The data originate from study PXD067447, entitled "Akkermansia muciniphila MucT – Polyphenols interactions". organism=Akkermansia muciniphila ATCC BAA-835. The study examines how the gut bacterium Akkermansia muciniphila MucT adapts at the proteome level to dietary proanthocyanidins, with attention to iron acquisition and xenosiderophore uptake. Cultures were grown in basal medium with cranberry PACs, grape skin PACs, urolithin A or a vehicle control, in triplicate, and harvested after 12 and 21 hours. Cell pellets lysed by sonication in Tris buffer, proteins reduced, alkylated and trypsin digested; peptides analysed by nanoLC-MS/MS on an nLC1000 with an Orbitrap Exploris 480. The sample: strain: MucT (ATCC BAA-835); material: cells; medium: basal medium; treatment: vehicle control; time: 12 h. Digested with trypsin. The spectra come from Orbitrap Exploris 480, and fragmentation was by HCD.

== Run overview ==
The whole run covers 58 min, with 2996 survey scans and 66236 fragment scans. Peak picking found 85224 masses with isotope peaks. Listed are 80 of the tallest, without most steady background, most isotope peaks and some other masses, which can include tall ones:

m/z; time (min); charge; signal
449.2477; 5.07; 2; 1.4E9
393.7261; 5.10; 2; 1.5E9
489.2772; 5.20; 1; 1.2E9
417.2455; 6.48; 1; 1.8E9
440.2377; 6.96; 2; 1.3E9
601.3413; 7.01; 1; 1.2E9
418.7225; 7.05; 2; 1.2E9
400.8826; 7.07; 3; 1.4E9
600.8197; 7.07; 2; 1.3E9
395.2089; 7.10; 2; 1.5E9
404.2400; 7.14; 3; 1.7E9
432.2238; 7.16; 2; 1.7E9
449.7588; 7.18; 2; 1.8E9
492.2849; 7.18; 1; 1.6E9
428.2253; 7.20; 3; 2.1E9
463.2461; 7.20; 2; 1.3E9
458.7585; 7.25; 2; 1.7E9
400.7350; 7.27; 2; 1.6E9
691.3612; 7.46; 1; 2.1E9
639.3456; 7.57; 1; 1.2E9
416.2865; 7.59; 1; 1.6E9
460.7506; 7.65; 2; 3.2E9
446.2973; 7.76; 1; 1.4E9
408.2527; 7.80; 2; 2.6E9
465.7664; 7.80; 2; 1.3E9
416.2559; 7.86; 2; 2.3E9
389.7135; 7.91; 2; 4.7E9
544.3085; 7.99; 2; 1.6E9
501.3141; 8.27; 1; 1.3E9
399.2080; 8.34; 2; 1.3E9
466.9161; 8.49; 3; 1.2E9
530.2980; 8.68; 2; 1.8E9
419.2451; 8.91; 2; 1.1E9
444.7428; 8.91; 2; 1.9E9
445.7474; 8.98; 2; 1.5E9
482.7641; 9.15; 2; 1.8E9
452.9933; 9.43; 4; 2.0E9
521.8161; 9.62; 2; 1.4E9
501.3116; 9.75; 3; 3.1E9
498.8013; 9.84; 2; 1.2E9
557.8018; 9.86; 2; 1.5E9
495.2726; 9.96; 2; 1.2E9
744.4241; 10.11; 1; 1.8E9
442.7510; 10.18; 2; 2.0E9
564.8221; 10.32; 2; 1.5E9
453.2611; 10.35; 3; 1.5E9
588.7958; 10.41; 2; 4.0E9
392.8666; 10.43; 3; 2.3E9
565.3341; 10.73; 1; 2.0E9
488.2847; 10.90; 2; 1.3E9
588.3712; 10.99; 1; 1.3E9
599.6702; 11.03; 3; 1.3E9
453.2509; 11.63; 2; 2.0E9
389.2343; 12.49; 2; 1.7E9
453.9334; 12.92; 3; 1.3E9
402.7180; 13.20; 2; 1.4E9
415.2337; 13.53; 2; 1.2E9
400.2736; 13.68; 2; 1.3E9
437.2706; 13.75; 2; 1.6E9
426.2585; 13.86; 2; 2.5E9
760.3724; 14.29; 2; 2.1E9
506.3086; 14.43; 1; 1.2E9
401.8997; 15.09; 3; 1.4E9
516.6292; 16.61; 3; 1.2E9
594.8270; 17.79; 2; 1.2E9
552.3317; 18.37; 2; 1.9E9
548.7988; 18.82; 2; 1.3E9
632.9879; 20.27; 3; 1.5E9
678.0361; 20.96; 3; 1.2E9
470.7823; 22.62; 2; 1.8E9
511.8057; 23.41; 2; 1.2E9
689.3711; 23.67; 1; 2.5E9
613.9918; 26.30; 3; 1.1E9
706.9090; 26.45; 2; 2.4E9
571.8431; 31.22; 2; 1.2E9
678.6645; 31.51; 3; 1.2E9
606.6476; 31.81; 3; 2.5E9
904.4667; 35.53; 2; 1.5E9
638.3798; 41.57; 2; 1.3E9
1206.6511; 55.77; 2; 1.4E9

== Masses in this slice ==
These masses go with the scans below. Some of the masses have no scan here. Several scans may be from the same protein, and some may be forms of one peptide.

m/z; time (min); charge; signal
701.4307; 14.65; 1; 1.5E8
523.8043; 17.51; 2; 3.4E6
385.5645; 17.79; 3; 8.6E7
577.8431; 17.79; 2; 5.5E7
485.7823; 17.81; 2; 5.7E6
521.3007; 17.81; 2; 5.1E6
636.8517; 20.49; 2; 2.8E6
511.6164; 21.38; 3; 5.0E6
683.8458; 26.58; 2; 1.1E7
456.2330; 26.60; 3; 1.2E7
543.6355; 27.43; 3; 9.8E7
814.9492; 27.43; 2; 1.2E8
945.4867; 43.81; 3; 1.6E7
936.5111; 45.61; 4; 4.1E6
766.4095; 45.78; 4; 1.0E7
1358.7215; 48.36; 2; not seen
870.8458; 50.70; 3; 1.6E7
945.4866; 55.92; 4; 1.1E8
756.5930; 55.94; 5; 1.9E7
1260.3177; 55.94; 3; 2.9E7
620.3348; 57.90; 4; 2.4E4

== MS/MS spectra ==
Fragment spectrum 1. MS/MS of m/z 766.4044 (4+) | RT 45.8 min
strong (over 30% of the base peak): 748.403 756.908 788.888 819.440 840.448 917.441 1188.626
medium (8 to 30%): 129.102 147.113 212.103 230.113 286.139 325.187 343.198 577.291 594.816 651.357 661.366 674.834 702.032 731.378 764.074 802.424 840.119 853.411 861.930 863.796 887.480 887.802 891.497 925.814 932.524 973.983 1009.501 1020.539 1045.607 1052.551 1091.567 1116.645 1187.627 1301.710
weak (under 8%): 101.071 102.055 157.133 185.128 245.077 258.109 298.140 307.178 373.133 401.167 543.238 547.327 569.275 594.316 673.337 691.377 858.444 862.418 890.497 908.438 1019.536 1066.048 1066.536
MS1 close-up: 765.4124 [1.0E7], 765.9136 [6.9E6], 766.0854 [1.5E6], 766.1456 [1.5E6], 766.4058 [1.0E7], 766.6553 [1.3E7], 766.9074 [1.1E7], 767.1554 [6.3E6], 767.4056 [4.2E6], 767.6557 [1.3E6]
Sequence: SMKLKDQLADMSLDEQIALLASNGMLVK (prob. 99%)
Ions assigned: 917.441 b16++, 819.440 y8, 788.888 b14++, 748.403 y7, 932.524 y9, 1009.501 b18++, 1045.607 y10, 853.411 b15++, 129.102 y1-H2O, 1116.645 y11, 731.378 b13++, 973.983 b17++, 661.366 y6, 674.834 b12++, 147.113 y1, 1066.048 b19++, 101.071 Q immonium, 569.275 b15+++, 908.438 b16-H2O++, 673.337 b18+++, 102.055 E immonium, 547.327 y5, 373.133 DEQ internal, 858.444 b24+++
Probably mixed in: QTLPAESLIWICR (2+), giving 230.113 b2, 343.198 b3, 577.291 y4, 840.448 b8, 890.497 y7, 1019.536 y8, 1187.627 y10

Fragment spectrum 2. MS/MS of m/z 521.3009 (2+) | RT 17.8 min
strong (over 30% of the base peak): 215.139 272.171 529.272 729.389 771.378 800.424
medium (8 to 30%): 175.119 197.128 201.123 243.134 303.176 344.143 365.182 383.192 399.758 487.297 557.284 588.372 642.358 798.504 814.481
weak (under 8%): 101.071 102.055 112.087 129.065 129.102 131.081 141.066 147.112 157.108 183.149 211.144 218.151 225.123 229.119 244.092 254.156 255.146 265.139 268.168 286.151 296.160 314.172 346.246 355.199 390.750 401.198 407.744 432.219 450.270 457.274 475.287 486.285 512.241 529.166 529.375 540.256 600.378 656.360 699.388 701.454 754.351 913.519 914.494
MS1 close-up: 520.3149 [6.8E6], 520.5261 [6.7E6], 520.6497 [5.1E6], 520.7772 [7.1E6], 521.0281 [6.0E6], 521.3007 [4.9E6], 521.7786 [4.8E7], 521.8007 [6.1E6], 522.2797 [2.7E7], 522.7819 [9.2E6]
Sequence: AGDPLLEKAK (prob. 90%)
Ions assigned: 399.758 y7++, 201.123 y2-NH3, 798.504 y7, 588.372 y5, 129.102 y1-H2O, 244.092 b3, 129.065 b2, 701.454 y6, 457.274 y8++, 475.287 y4, 102.055 E immonium, 346.246 y3, 101.071 a2, 218.151 y2, 147.112 y1, 390.750 y7-H2O++

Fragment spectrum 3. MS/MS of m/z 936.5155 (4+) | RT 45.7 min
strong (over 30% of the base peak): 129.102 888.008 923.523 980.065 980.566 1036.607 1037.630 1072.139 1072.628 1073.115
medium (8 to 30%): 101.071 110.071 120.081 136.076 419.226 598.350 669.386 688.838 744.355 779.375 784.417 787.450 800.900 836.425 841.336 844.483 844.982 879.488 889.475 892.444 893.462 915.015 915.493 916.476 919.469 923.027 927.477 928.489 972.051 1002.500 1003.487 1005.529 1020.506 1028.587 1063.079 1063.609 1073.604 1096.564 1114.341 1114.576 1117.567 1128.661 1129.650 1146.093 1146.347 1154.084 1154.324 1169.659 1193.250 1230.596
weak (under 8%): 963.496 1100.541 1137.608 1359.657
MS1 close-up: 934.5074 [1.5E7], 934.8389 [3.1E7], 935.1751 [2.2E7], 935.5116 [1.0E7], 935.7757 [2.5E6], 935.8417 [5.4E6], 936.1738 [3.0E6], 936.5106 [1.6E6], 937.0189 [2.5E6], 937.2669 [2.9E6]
Sequence: LKDQLADMSLDEQIALLASNGMLVKRPIFITNGK (prob. 90%)
Ions assigned: 923.523 y17++, 980.566 y18++ iso1, 1072.139 y20++, 980.065 y18++, 1036.607 y19++, 888.008 y16++, 129.102 y1-H2O, 744.355 b13++, 1128.661 y21++, 836.425 b15++, 1063.609 y20-NH3++, 120.081 F immonium, 844.982 y15++ iso1, 1230.596 b11, 915.015 y17-NH3++, 101.071 Q immonium, 844.483 y15++, 784.417 b7, 879.488 y16-NH3++, 800.900 b14++, 1002.500 b9, 669.386 b6, 1028.587 y9-NH3, 598.350 b5, 419.226 y4, 1359.657 b12

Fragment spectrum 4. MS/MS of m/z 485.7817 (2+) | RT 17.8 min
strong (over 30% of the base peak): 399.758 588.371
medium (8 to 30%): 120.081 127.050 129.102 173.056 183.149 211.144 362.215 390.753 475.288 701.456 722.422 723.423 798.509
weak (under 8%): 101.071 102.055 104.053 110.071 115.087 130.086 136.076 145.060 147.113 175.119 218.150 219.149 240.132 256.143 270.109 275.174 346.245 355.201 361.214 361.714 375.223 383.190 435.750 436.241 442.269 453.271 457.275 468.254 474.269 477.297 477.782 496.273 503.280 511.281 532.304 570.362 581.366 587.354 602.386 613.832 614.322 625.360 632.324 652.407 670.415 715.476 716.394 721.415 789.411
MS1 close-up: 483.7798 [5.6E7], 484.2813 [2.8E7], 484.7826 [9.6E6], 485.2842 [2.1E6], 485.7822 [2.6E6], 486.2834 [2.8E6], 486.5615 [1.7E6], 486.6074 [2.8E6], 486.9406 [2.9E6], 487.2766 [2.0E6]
Relative to scan 2, the neutral mass is about 71.04 Da lighter. The two peak together, so the shorter may have broken off the longer in the ion source. The peaks in common include that scan's y2, y3, y4, y5, y6, y7, y7++ and y8++. Moved by the same mass: scan 2's b3 to 173.056 (b2 here).
Sequence: GDPLLEKAK (prob. 99%)
Ions assigned: 399.758 y7++, 588.371 y5, 701.456 y6, 798.509 y7, 129.102 y1-H2O, 183.149 PL-CO internal, 211.144 PL internal, 475.288 y4, 390.753 y7-H2O++, 173.056 b2, 147.113 y1, 346.245 y3, 270.109 b3, 145.060 a2, 457.275 y8++, 652.407 PLLEKA internal, 102.055 E immonium, 570.362 y5-H2O, 442.269 LEKA internal, 130.086 y1-NH3, 453.271 PLLE internal, 218.150 y2, 383.190 b4, 581.366 PLLEK internal, 496.273 b5

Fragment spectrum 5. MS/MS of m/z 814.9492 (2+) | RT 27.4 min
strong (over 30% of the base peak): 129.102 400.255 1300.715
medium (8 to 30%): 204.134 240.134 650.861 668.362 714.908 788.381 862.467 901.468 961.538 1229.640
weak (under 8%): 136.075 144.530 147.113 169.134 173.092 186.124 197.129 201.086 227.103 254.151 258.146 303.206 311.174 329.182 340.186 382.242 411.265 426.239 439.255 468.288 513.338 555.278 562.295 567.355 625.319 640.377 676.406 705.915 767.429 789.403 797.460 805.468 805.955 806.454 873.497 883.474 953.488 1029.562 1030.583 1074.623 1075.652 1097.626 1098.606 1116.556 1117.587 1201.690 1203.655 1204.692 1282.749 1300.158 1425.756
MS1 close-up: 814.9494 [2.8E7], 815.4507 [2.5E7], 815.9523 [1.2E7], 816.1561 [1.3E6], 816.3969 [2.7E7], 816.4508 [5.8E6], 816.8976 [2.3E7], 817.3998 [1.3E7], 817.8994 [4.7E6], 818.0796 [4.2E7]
Sequence: AEKPEIVGEYLPVGK (prob. 99%)
Ions assigned: 129.102 y1-H2O, 1300.715 y12, 400.255 y4, 714.908 y13++, 862.467 y8, 204.134 y2, 961.538 y9, 1229.640 b11, 650.861 y12++, 240.134 EK-H2O internal, 668.362 b6, 340.186 PEI internal, 1074.623 y10, 513.338 y5, 767.429 b7, 439.255 PEIV internal, 227.103 PE internal, 1203.655 y11, 676.406 y6, 1116.556 b10, 625.319 PEIVGE internal, 329.182 b3, 201.086 b2, 953.488 b9, 382.242 y4-H2O, 555.278 b5, 1425.756 b13, 173.092 a2, 169.134 PV-CO internal, 303.206 y3, 311.174 b3-H2O, 258.146 EK internal, 426.239 b4, 186.124 y2-H2O, 254.151 PVG internal, 147.113 y1, 136.075 Y immonium, 197.129 PV internal

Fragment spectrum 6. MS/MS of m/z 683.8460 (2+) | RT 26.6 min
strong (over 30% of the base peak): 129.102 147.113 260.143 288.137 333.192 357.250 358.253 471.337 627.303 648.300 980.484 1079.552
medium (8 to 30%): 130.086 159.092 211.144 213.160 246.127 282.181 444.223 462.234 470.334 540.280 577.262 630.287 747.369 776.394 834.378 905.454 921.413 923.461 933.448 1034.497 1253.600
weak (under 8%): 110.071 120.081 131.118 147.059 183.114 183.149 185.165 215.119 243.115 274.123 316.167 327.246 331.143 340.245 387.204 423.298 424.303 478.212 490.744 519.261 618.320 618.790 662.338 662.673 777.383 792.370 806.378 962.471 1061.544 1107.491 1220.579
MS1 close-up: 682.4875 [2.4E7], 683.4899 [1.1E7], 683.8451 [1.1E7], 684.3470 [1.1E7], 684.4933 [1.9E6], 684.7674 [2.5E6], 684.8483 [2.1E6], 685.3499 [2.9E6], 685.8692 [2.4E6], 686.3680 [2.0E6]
Sequence: IC[Propionamide]VGFKADEWK (prob. 90%)
Ions assigned: 980.484 y8, 1079.552 y9, 627.303 y10++, 288.137 b2, 260.143 a2, 147.113 y1, 648.300 y5, 333.192 y2, 129.102 y1-H2O, 776.394 y6, 540.280 y9++, 1034.497 b9, 1253.600 y10, 905.454 b8, 444.223 b4, 159.092 W immonium, 246.127 C[Propionamide]V-CO internal, 923.461 y7, 130.086 y1-NH3, 462.234 y3, 577.262 y4, 630.287 y5-H2O, 490.744 y8++, 331.143 C[Propionamide]VG internal, 1061.544 y9-H2O, 120.081 F immonium, 274.123 C[Propionamide]V internal, 387.204 b3, 962.471 y8-H2O, 618.790 y10-NH3++, 316.167 y2-NH3, 1220.579 b10, 478.212 C[Propionamide]VGF internal

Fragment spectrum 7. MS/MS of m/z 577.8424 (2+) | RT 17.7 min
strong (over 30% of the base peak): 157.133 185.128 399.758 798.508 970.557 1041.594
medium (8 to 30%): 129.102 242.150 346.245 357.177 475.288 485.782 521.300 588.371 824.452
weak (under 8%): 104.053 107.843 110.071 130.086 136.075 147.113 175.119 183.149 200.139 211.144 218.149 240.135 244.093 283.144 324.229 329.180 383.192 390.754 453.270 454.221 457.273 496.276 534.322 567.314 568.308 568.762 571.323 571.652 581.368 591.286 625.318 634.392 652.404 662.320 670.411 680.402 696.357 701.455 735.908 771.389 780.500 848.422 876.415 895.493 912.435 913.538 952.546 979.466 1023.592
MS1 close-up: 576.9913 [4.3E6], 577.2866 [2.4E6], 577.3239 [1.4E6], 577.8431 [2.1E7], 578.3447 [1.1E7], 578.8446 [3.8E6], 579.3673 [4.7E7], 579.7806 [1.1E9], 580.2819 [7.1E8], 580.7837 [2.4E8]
Relative to scan 2, this peptide measures about 113.08 Da heavier. The two peak together, so the shorter may have broken off the longer in the ion source. The peaks in common include scan 2's y2, y3, y4, y5, y6, y7, y7++ and y8++. Moved by the same mass: that scan's b2 to 242.150 (b3 here), b3 to 357.177 (b4 here).
Sequence: IAGDPLLEKAK (prob. 99%)
Ions assigned: 798.508 y7, 970.557 y9, 1041.594 y10, 185.128 b2, 157.133 a2, 399.758 y7++, 521.300 y10++, 357.177 b4, 588.371 y5, 475.288 y4, 485.782 y9++, 346.245 y3, 129.102 y1-H2O, 242.150 b3, 244.093 AGD internal, 913.538 y8, 652.404 a7, 701.455 y6, 581.368 PLLEK internal, 147.113 y1, 457.273 y8++, 453.270 PLLE internal, 567.314 b6, 496.276 b10-NH3++, 218.149 y2, 211.144 PL internal, 130.086 y1-NH3, 183.149 PL-CO internal, 324.229 PLL internal, 780.500 y7-H2O, 390.754 y7-H2O++, 952.546 y9-H2O, 383.192 GDPL internal, 1023.592 y10-H2O, 680.402 b7, 329.180 a4, 200.139 y2-H2O

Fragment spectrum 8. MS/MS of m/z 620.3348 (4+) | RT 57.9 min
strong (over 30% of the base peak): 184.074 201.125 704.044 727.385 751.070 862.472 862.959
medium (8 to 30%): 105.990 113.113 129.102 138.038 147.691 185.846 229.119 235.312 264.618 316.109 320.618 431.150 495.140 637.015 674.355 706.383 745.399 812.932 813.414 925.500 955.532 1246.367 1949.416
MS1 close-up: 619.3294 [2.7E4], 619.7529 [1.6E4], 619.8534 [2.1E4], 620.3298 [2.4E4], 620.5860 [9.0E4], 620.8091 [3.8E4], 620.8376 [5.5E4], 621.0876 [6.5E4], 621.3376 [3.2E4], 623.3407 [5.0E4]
Sequence: unidentified

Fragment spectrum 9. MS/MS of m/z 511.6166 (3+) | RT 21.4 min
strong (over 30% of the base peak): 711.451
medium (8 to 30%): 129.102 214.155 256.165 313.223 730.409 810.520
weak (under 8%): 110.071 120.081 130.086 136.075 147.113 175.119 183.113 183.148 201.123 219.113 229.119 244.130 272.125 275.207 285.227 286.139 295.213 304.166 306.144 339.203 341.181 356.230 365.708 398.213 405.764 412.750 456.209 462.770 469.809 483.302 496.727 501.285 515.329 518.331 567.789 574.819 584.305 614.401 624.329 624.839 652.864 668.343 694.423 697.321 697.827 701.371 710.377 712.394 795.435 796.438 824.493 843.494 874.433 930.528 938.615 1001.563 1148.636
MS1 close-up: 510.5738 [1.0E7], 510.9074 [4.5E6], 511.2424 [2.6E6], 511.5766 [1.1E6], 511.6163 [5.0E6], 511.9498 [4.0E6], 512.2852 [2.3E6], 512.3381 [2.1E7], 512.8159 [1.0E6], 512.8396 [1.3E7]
Sequence: IDGVFASLPDKDKK (prob. 99%)
Ions assigned: 129.102 y1-H2O, 730.409 y6, 120.081 F immonium, 574.819 y10++, 930.528 y8, 710.377 y13++, 1001.563 y9, 652.864 y12++, 147.113 y1, 275.207 y2, 201.123 a2, 229.119 b2, 272.125 DGV internal, 1148.636 y10, 286.139 b3, 130.086 y1-NH3, 843.494 y7, 584.305 PDKDK internal, 501.285 y9++, 518.331 y4, 365.708 y6++, 701.371 y13-H2O++, 712.394 y6-H2O, 306.144 FAS internal, 456.209 PDKD internal, 304.166 GVF internal, 341.181 PDK internal

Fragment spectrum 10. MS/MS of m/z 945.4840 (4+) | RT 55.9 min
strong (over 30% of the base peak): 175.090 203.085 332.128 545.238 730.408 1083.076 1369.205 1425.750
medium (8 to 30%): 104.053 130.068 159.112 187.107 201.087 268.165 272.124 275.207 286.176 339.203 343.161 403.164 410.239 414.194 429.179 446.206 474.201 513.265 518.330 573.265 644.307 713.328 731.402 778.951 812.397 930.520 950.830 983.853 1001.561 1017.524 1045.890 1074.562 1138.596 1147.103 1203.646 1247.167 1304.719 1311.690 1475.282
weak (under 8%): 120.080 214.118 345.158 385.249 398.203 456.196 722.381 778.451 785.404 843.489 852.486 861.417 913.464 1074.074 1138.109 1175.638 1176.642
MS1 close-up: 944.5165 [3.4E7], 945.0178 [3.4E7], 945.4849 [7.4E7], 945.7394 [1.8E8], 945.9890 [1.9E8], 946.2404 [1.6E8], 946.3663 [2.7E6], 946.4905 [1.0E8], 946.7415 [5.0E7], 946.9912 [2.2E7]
Relative to scan 9, the neutral mass is about 2246.08 Da heavier. Recurring here: that scan's y2, y4, y6, y7, y8 and y9.
Sequence: MAEAAAVSVVLDESLQPFMEKIDGVFASLPDKDKK (prob. 90%)
Ions assigned: 1083.076 y19++, 203.085 b2, 545.238 b6, 332.128 b3, 730.408 y6, 175.090 a2, 1369.205 y24++, 1425.750 y25++, 1138.596 y20-NH3++, 403.164 b4, 474.201 b5, 286.176 VSV internal, 272.124 AEA internal, 644.307 b7, 1247.167 y22++, 343.161 AEAA internal, 275.207 y2, 104.053 M immonium, 187.107 y3-NH3++, 1147.103 y20++, 713.328 b8-H2O, 1475.282 y26++, 201.087 AE internal, 1311.690 y23++, 930.520 y8, 1304.719 y12, 1203.646 y21++, 268.165 VSV-H2O internal, 518.330 y4, 983.853 y26+++, 1074.562 y19-NH3++, 812.397 b9-H2O, 1001.561 y9, 339.203 LQP internal, 1045.890 y28+++, 950.830 y25+++, 446.206 a5, 456.196 b5-H2O, 1074.074 y19-H2O++, 1138.109 y20-H2O++, 843.489 y7, 120.080 F immonium, 214.118 AAA internal, 722.381 y19+++

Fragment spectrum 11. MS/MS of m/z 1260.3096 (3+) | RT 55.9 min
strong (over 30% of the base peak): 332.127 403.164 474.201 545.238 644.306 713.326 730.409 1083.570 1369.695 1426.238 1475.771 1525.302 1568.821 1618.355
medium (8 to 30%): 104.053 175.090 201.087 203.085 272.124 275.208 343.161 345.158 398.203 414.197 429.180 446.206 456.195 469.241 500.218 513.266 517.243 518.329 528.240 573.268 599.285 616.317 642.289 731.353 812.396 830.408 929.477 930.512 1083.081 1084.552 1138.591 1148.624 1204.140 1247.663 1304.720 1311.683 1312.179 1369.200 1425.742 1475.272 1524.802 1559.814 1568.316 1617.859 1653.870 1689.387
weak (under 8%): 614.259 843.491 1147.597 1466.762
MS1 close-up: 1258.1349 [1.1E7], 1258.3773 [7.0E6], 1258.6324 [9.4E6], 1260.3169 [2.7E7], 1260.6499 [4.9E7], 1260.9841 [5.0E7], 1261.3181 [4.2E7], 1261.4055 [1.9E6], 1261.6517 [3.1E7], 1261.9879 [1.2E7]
The same neutral mass as scan 10, at another charge and at about the same time. The peaks in common include scan 10's y4, y6, y7, y12, y23++, y24++, y25++ and y26++.
Sequence: MAEAAAVSVVLDESLQPFMEKIDGVFASLPDKDKK (prob. 90%)
Ions assigned: 545.238 b6, 1475.771 y26++ iso1, 1426.238 y25++ iso1, 644.306 b7, 474.201 b5, 730.409 y6, 1369.695 y24++ iso1, 332.127 b3, 403.164 b4, 713.326 b8-H2O, 1525.302 y27++ iso1, 1312.179 y23++ iso1, 203.085 b2, 1304.720 y12, 272.124 AEA internal, 1568.316 y28++, 1475.272 y26++, 343.161 AEAA internal, 812.396 b9-H2O, 518.329 y4, 1425.742 y25++, 175.090 a2, 1369.200 y24++, 1148.624 y10, 517.243 a6, 275.208 y2, 201.087 AE internal, 446.206 a5, 1311.683 y23++, 456.195 b5-H2O, 1559.814 y28-NH3++, 830.408 b9, 929.477 b10, 1138.591 y20-NH3++, 1524.802 y27++, 104.053 M immonium, 1617.859 y29++, 843.491 y7, 1466.762 y26-NH3++

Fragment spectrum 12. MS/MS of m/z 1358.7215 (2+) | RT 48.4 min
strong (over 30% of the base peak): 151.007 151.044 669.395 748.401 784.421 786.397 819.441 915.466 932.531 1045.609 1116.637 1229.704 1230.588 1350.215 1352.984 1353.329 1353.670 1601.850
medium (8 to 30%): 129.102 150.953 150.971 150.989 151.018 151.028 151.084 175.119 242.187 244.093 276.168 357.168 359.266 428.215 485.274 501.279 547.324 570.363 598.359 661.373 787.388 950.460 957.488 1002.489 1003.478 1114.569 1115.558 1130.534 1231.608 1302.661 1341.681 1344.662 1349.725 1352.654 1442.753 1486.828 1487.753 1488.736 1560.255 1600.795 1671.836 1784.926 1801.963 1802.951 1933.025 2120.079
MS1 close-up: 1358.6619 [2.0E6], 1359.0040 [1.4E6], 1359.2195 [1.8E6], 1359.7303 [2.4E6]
Relative to scan 1, the neutral mass is about 346.16 Da lighter. Recurring here: that scan's y5, y6, y7, y8, y9, y10 and y11.
Sequence: LKDQLADMSLDEQIALLASNGMLVK (prob. 99%)
Ions assigned: 819.441 y8, 1116.637 y11, 784.421 b7, 748.401 y7, 932.531 y9, 1230.588 b11, 1350.215 precursor-NH3++, 669.395 b6, 915.466 b8, 1045.609 y10, 1601.850 y15, 1229.704 y12, 598.359 b5, 547.324 y5, 1802.951 y17 iso1, 1486.828 y14, 661.373 y6, 129.102 y1-H2O, 1600.795 b14, 1349.725 precursor-H2O++, 1115.558 b10, 1801.963 y17, 359.266 y3, 1002.489 b9, 1784.926 b16, 485.274 b4, 1671.836 b15, 428.215 DQLA internal, 570.363 a5, 242.187 b2, 244.093 DQ internal, 1933.025 y18

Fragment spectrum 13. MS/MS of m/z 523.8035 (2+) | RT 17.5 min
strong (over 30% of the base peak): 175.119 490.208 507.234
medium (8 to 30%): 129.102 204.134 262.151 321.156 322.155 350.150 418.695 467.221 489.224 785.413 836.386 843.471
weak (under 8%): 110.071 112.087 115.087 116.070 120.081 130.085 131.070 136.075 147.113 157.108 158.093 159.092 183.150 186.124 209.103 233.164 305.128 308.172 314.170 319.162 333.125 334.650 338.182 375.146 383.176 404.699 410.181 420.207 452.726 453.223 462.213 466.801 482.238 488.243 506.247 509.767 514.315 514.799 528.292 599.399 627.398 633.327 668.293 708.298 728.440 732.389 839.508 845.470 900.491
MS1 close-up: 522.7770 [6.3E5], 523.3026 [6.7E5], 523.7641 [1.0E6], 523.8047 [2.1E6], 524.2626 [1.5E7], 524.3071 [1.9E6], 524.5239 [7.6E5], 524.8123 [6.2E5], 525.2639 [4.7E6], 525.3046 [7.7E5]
Sequence: unknown

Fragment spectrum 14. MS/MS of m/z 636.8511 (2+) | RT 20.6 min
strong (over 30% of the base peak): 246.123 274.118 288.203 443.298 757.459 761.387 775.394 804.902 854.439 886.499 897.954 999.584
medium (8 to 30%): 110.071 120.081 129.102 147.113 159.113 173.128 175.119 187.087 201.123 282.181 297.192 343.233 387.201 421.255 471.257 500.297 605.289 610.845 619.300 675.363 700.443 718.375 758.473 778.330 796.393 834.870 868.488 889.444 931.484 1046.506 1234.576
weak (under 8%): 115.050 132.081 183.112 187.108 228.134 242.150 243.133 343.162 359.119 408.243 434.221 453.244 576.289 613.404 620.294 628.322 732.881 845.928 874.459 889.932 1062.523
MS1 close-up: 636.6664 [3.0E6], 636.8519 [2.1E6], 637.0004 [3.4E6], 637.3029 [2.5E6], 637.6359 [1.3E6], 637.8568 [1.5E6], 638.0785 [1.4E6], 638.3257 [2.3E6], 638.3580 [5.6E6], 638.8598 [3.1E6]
Sequence: SWIEGSGLPAKK (prob. 99%)
Ions assigned: 274.118 b2, 886.499 y9, 999.584 y10, 757.459 y8, 246.123 a2, 443.298 y4, 129.102 y1-H2O, 282.181 LPA internal, 500.297 y10++, 147.113 y1, 297.192 PAK internal, 387.201 b3, 868.488 y9-H2O, 613.404 y6
Probably mixed in: GGLDGVGLGNSAEK (2+), giving 115.050 b2, 228.134 b3, 343.162 b4, 434.221 y4, 605.289 y6, 718.375 y7, 775.394 y8, 874.459 y9, 931.484 y10, 1046.506 y11

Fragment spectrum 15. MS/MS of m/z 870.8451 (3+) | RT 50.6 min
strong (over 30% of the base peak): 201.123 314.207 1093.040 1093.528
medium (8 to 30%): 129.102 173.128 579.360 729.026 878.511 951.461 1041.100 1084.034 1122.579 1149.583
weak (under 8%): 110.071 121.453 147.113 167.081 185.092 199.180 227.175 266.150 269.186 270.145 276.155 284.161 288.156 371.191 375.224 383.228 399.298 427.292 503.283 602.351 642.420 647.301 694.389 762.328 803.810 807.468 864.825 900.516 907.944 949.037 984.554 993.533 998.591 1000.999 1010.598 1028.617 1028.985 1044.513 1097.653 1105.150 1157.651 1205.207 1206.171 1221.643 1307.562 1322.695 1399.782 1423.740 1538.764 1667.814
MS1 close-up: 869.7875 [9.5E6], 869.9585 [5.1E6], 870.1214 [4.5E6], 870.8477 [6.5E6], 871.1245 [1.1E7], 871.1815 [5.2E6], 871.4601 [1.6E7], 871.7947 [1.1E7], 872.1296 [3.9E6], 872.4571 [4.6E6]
Sequence: TVSLKIAEGVVIELEKNAIVQVEK picked at isotope +1 (prob. 90%)
Ions assigned: 201.123 b2, 173.128 a2, 129.102 y1-H2O, 1041.100 y19++, 984.554 y18++, 900.516 y8, 1097.653 b11, 1105.150 y20++, 998.591 b10, 288.156 b3, 642.420 b6, 371.191 IAEG internal, 803.810 y22+++, 1010.598 y9-H2O, 1157.651 y10, 1205.207 y22++, 864.825 precursor-NH3+++, 503.283 y4, 1028.617 y9, 602.351 y5, 276.155 y2, 270.145 b3-H2O, 383.228 b4-H2O, 147.113 y1, 949.037 y17++, 375.224 y3, 1399.782 y12
Probably mixed in: SIIIPSVSFEDTTVEDAIDYLRK (3+), giving 314.207 b3, 427.292 b4, 579.360 y4, 694.389 y5, 807.468 y6, 878.511 y7, 993.533 y8, 1122.579 y9, 1221.643 y10, 1322.695 y11, 1423.740 y12, 1538.764 y13, 1667.814 y14

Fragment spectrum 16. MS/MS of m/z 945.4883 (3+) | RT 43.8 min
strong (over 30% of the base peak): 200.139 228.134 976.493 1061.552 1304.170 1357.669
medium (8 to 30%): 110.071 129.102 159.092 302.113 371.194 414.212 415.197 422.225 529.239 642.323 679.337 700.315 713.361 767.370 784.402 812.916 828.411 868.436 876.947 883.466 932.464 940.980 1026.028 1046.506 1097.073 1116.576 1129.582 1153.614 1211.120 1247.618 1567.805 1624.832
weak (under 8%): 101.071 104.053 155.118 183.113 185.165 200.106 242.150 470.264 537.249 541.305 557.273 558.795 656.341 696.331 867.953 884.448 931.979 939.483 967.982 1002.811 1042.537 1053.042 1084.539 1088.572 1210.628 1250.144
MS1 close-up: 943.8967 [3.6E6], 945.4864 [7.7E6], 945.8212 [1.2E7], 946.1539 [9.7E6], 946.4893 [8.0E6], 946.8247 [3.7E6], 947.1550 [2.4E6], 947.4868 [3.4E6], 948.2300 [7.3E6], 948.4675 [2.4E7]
Sequence: NIWDLAAVAQQGPLPMSTLKYDSSTK (prob. 99%)
Ions assigned: 200.139 a2, 976.493 y18++, 1357.669 y12, 228.134 b2, 1061.552 y20++, 1304.170 y24++, 679.337 y12++, 1026.028 y19++, 1097.073 y21++, 159.092 y3-H2O++, 812.916 y15++, 784.402 b7, 1211.120 y23++, 529.239 b4, 1129.582 y10, 932.464 y17-NH3++, 1624.832 y15, 422.225 y4, 700.315 y6, 868.436 y16-NH3++, 713.361 b6, 940.980 y17++, 415.197 IWD internal, 828.411 y7, 129.102 y1-H2O, 1567.805 y14, 1153.614 y22++, 876.947 y16++, 642.323 b5, 302.113 WD internal, 414.212 b3, 371.194 DLAA internal, 767.370 b7-NH3, 883.466 b8, 1210.628 b11, 537.249 y5, 101.071 Q immonium, 696.331 b6-NH3, 931.979 y17-H2O++, 104.053 M immonium, 967.982 y18-NH3++, 1042.537 y9, 867.953 y16-H2O++, 242.150 AAV internal, 1053.042 y20-NH3++, 939.483 precursor-H2O+++

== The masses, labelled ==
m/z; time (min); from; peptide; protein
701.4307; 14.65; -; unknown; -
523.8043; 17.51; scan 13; unknown; -
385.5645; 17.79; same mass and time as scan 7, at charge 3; IAGDPLLEKAK; Uncharacterized protein (B2UNU4)
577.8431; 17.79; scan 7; IAGDPLLEKAK; Uncharacterized protein (B2UNU4)
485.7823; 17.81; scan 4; GDPLLEKAK; Uncharacterized protein (B2UNU4)
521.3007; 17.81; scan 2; AGDPLLEKAK; Uncharacterized protein (B2UNU4)
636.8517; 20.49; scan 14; SWIEGSGLPAKK; Arsenate reductase and related (B2UMD1)
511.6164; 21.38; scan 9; IDGVFASLPDKDKK; Uncharacterized protein (B2UNU4)
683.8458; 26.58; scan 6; IC[Propionamide]VGFKADEWK; Arsenate reductase and related (B2UMD1)
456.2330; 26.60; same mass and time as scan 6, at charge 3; IC[Propionamide]VGFKADEWK; Arsenate reductase and related (B2UMD1)
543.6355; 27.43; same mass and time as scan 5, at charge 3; AEKPEIVGEYLPVGK; Uncharacterized protein (B2UNU4)
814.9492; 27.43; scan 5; AEKPEIVGEYLPVGK; Uncharacterized protein (B2UNU4)
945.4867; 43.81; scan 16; NIWDLAAVAQQGPLPMSTLKYDSSTK; Uncharacterized protein (B2UNU4)
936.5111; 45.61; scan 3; LKDQLADMSLDEQIALLASNGMLVKRPIFITNGK; Arsenate reductase and related (B2UMD1)
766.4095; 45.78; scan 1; SMKLKDQLADMSLDEQIALLASNGMLVK; Arsenate reductase and related (B2UMD1)
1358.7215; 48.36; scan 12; LKDQLADMSLDEQIALLASNGMLVK; Arsenate reductase and related (B2UMD1)
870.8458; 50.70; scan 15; TVSLKIAEGVVIELEKNAIVQVEK picked at isotope +1; -
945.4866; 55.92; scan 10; MAEAAAVSVVLDESLQPFMEKIDGVFASLPDKDKK; Uncharacterized protein (B2UNU4)
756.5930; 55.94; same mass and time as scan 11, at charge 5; MAEAAAVSVVLDESLQPFMEKIDGVFASLPDKDKK; Uncharacterized protein (B2UNU4)
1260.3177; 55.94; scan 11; MAEAAAVSVVLDESLQPFMEKIDGVFASLPDKDKK; Uncharacterized protein (B2UNU4)
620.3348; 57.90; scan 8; unknown; -

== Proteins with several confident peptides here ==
- Scans 1, 3, 6, 12 and 14: 5 peptides of Arsenate reductase and related (Amuc_0237, B2UMD1). These scans cover residues 45-56 and 67-114 of its 119 residues.
- Scans 2, 4, 5, 7, 9, 10, 11 and 16: 7 peptides of Uncharacterized protein (Amuc_0476, B2UNU4). These scans cover residues 74-123, 177-202 and 289-299 of its 304 residues.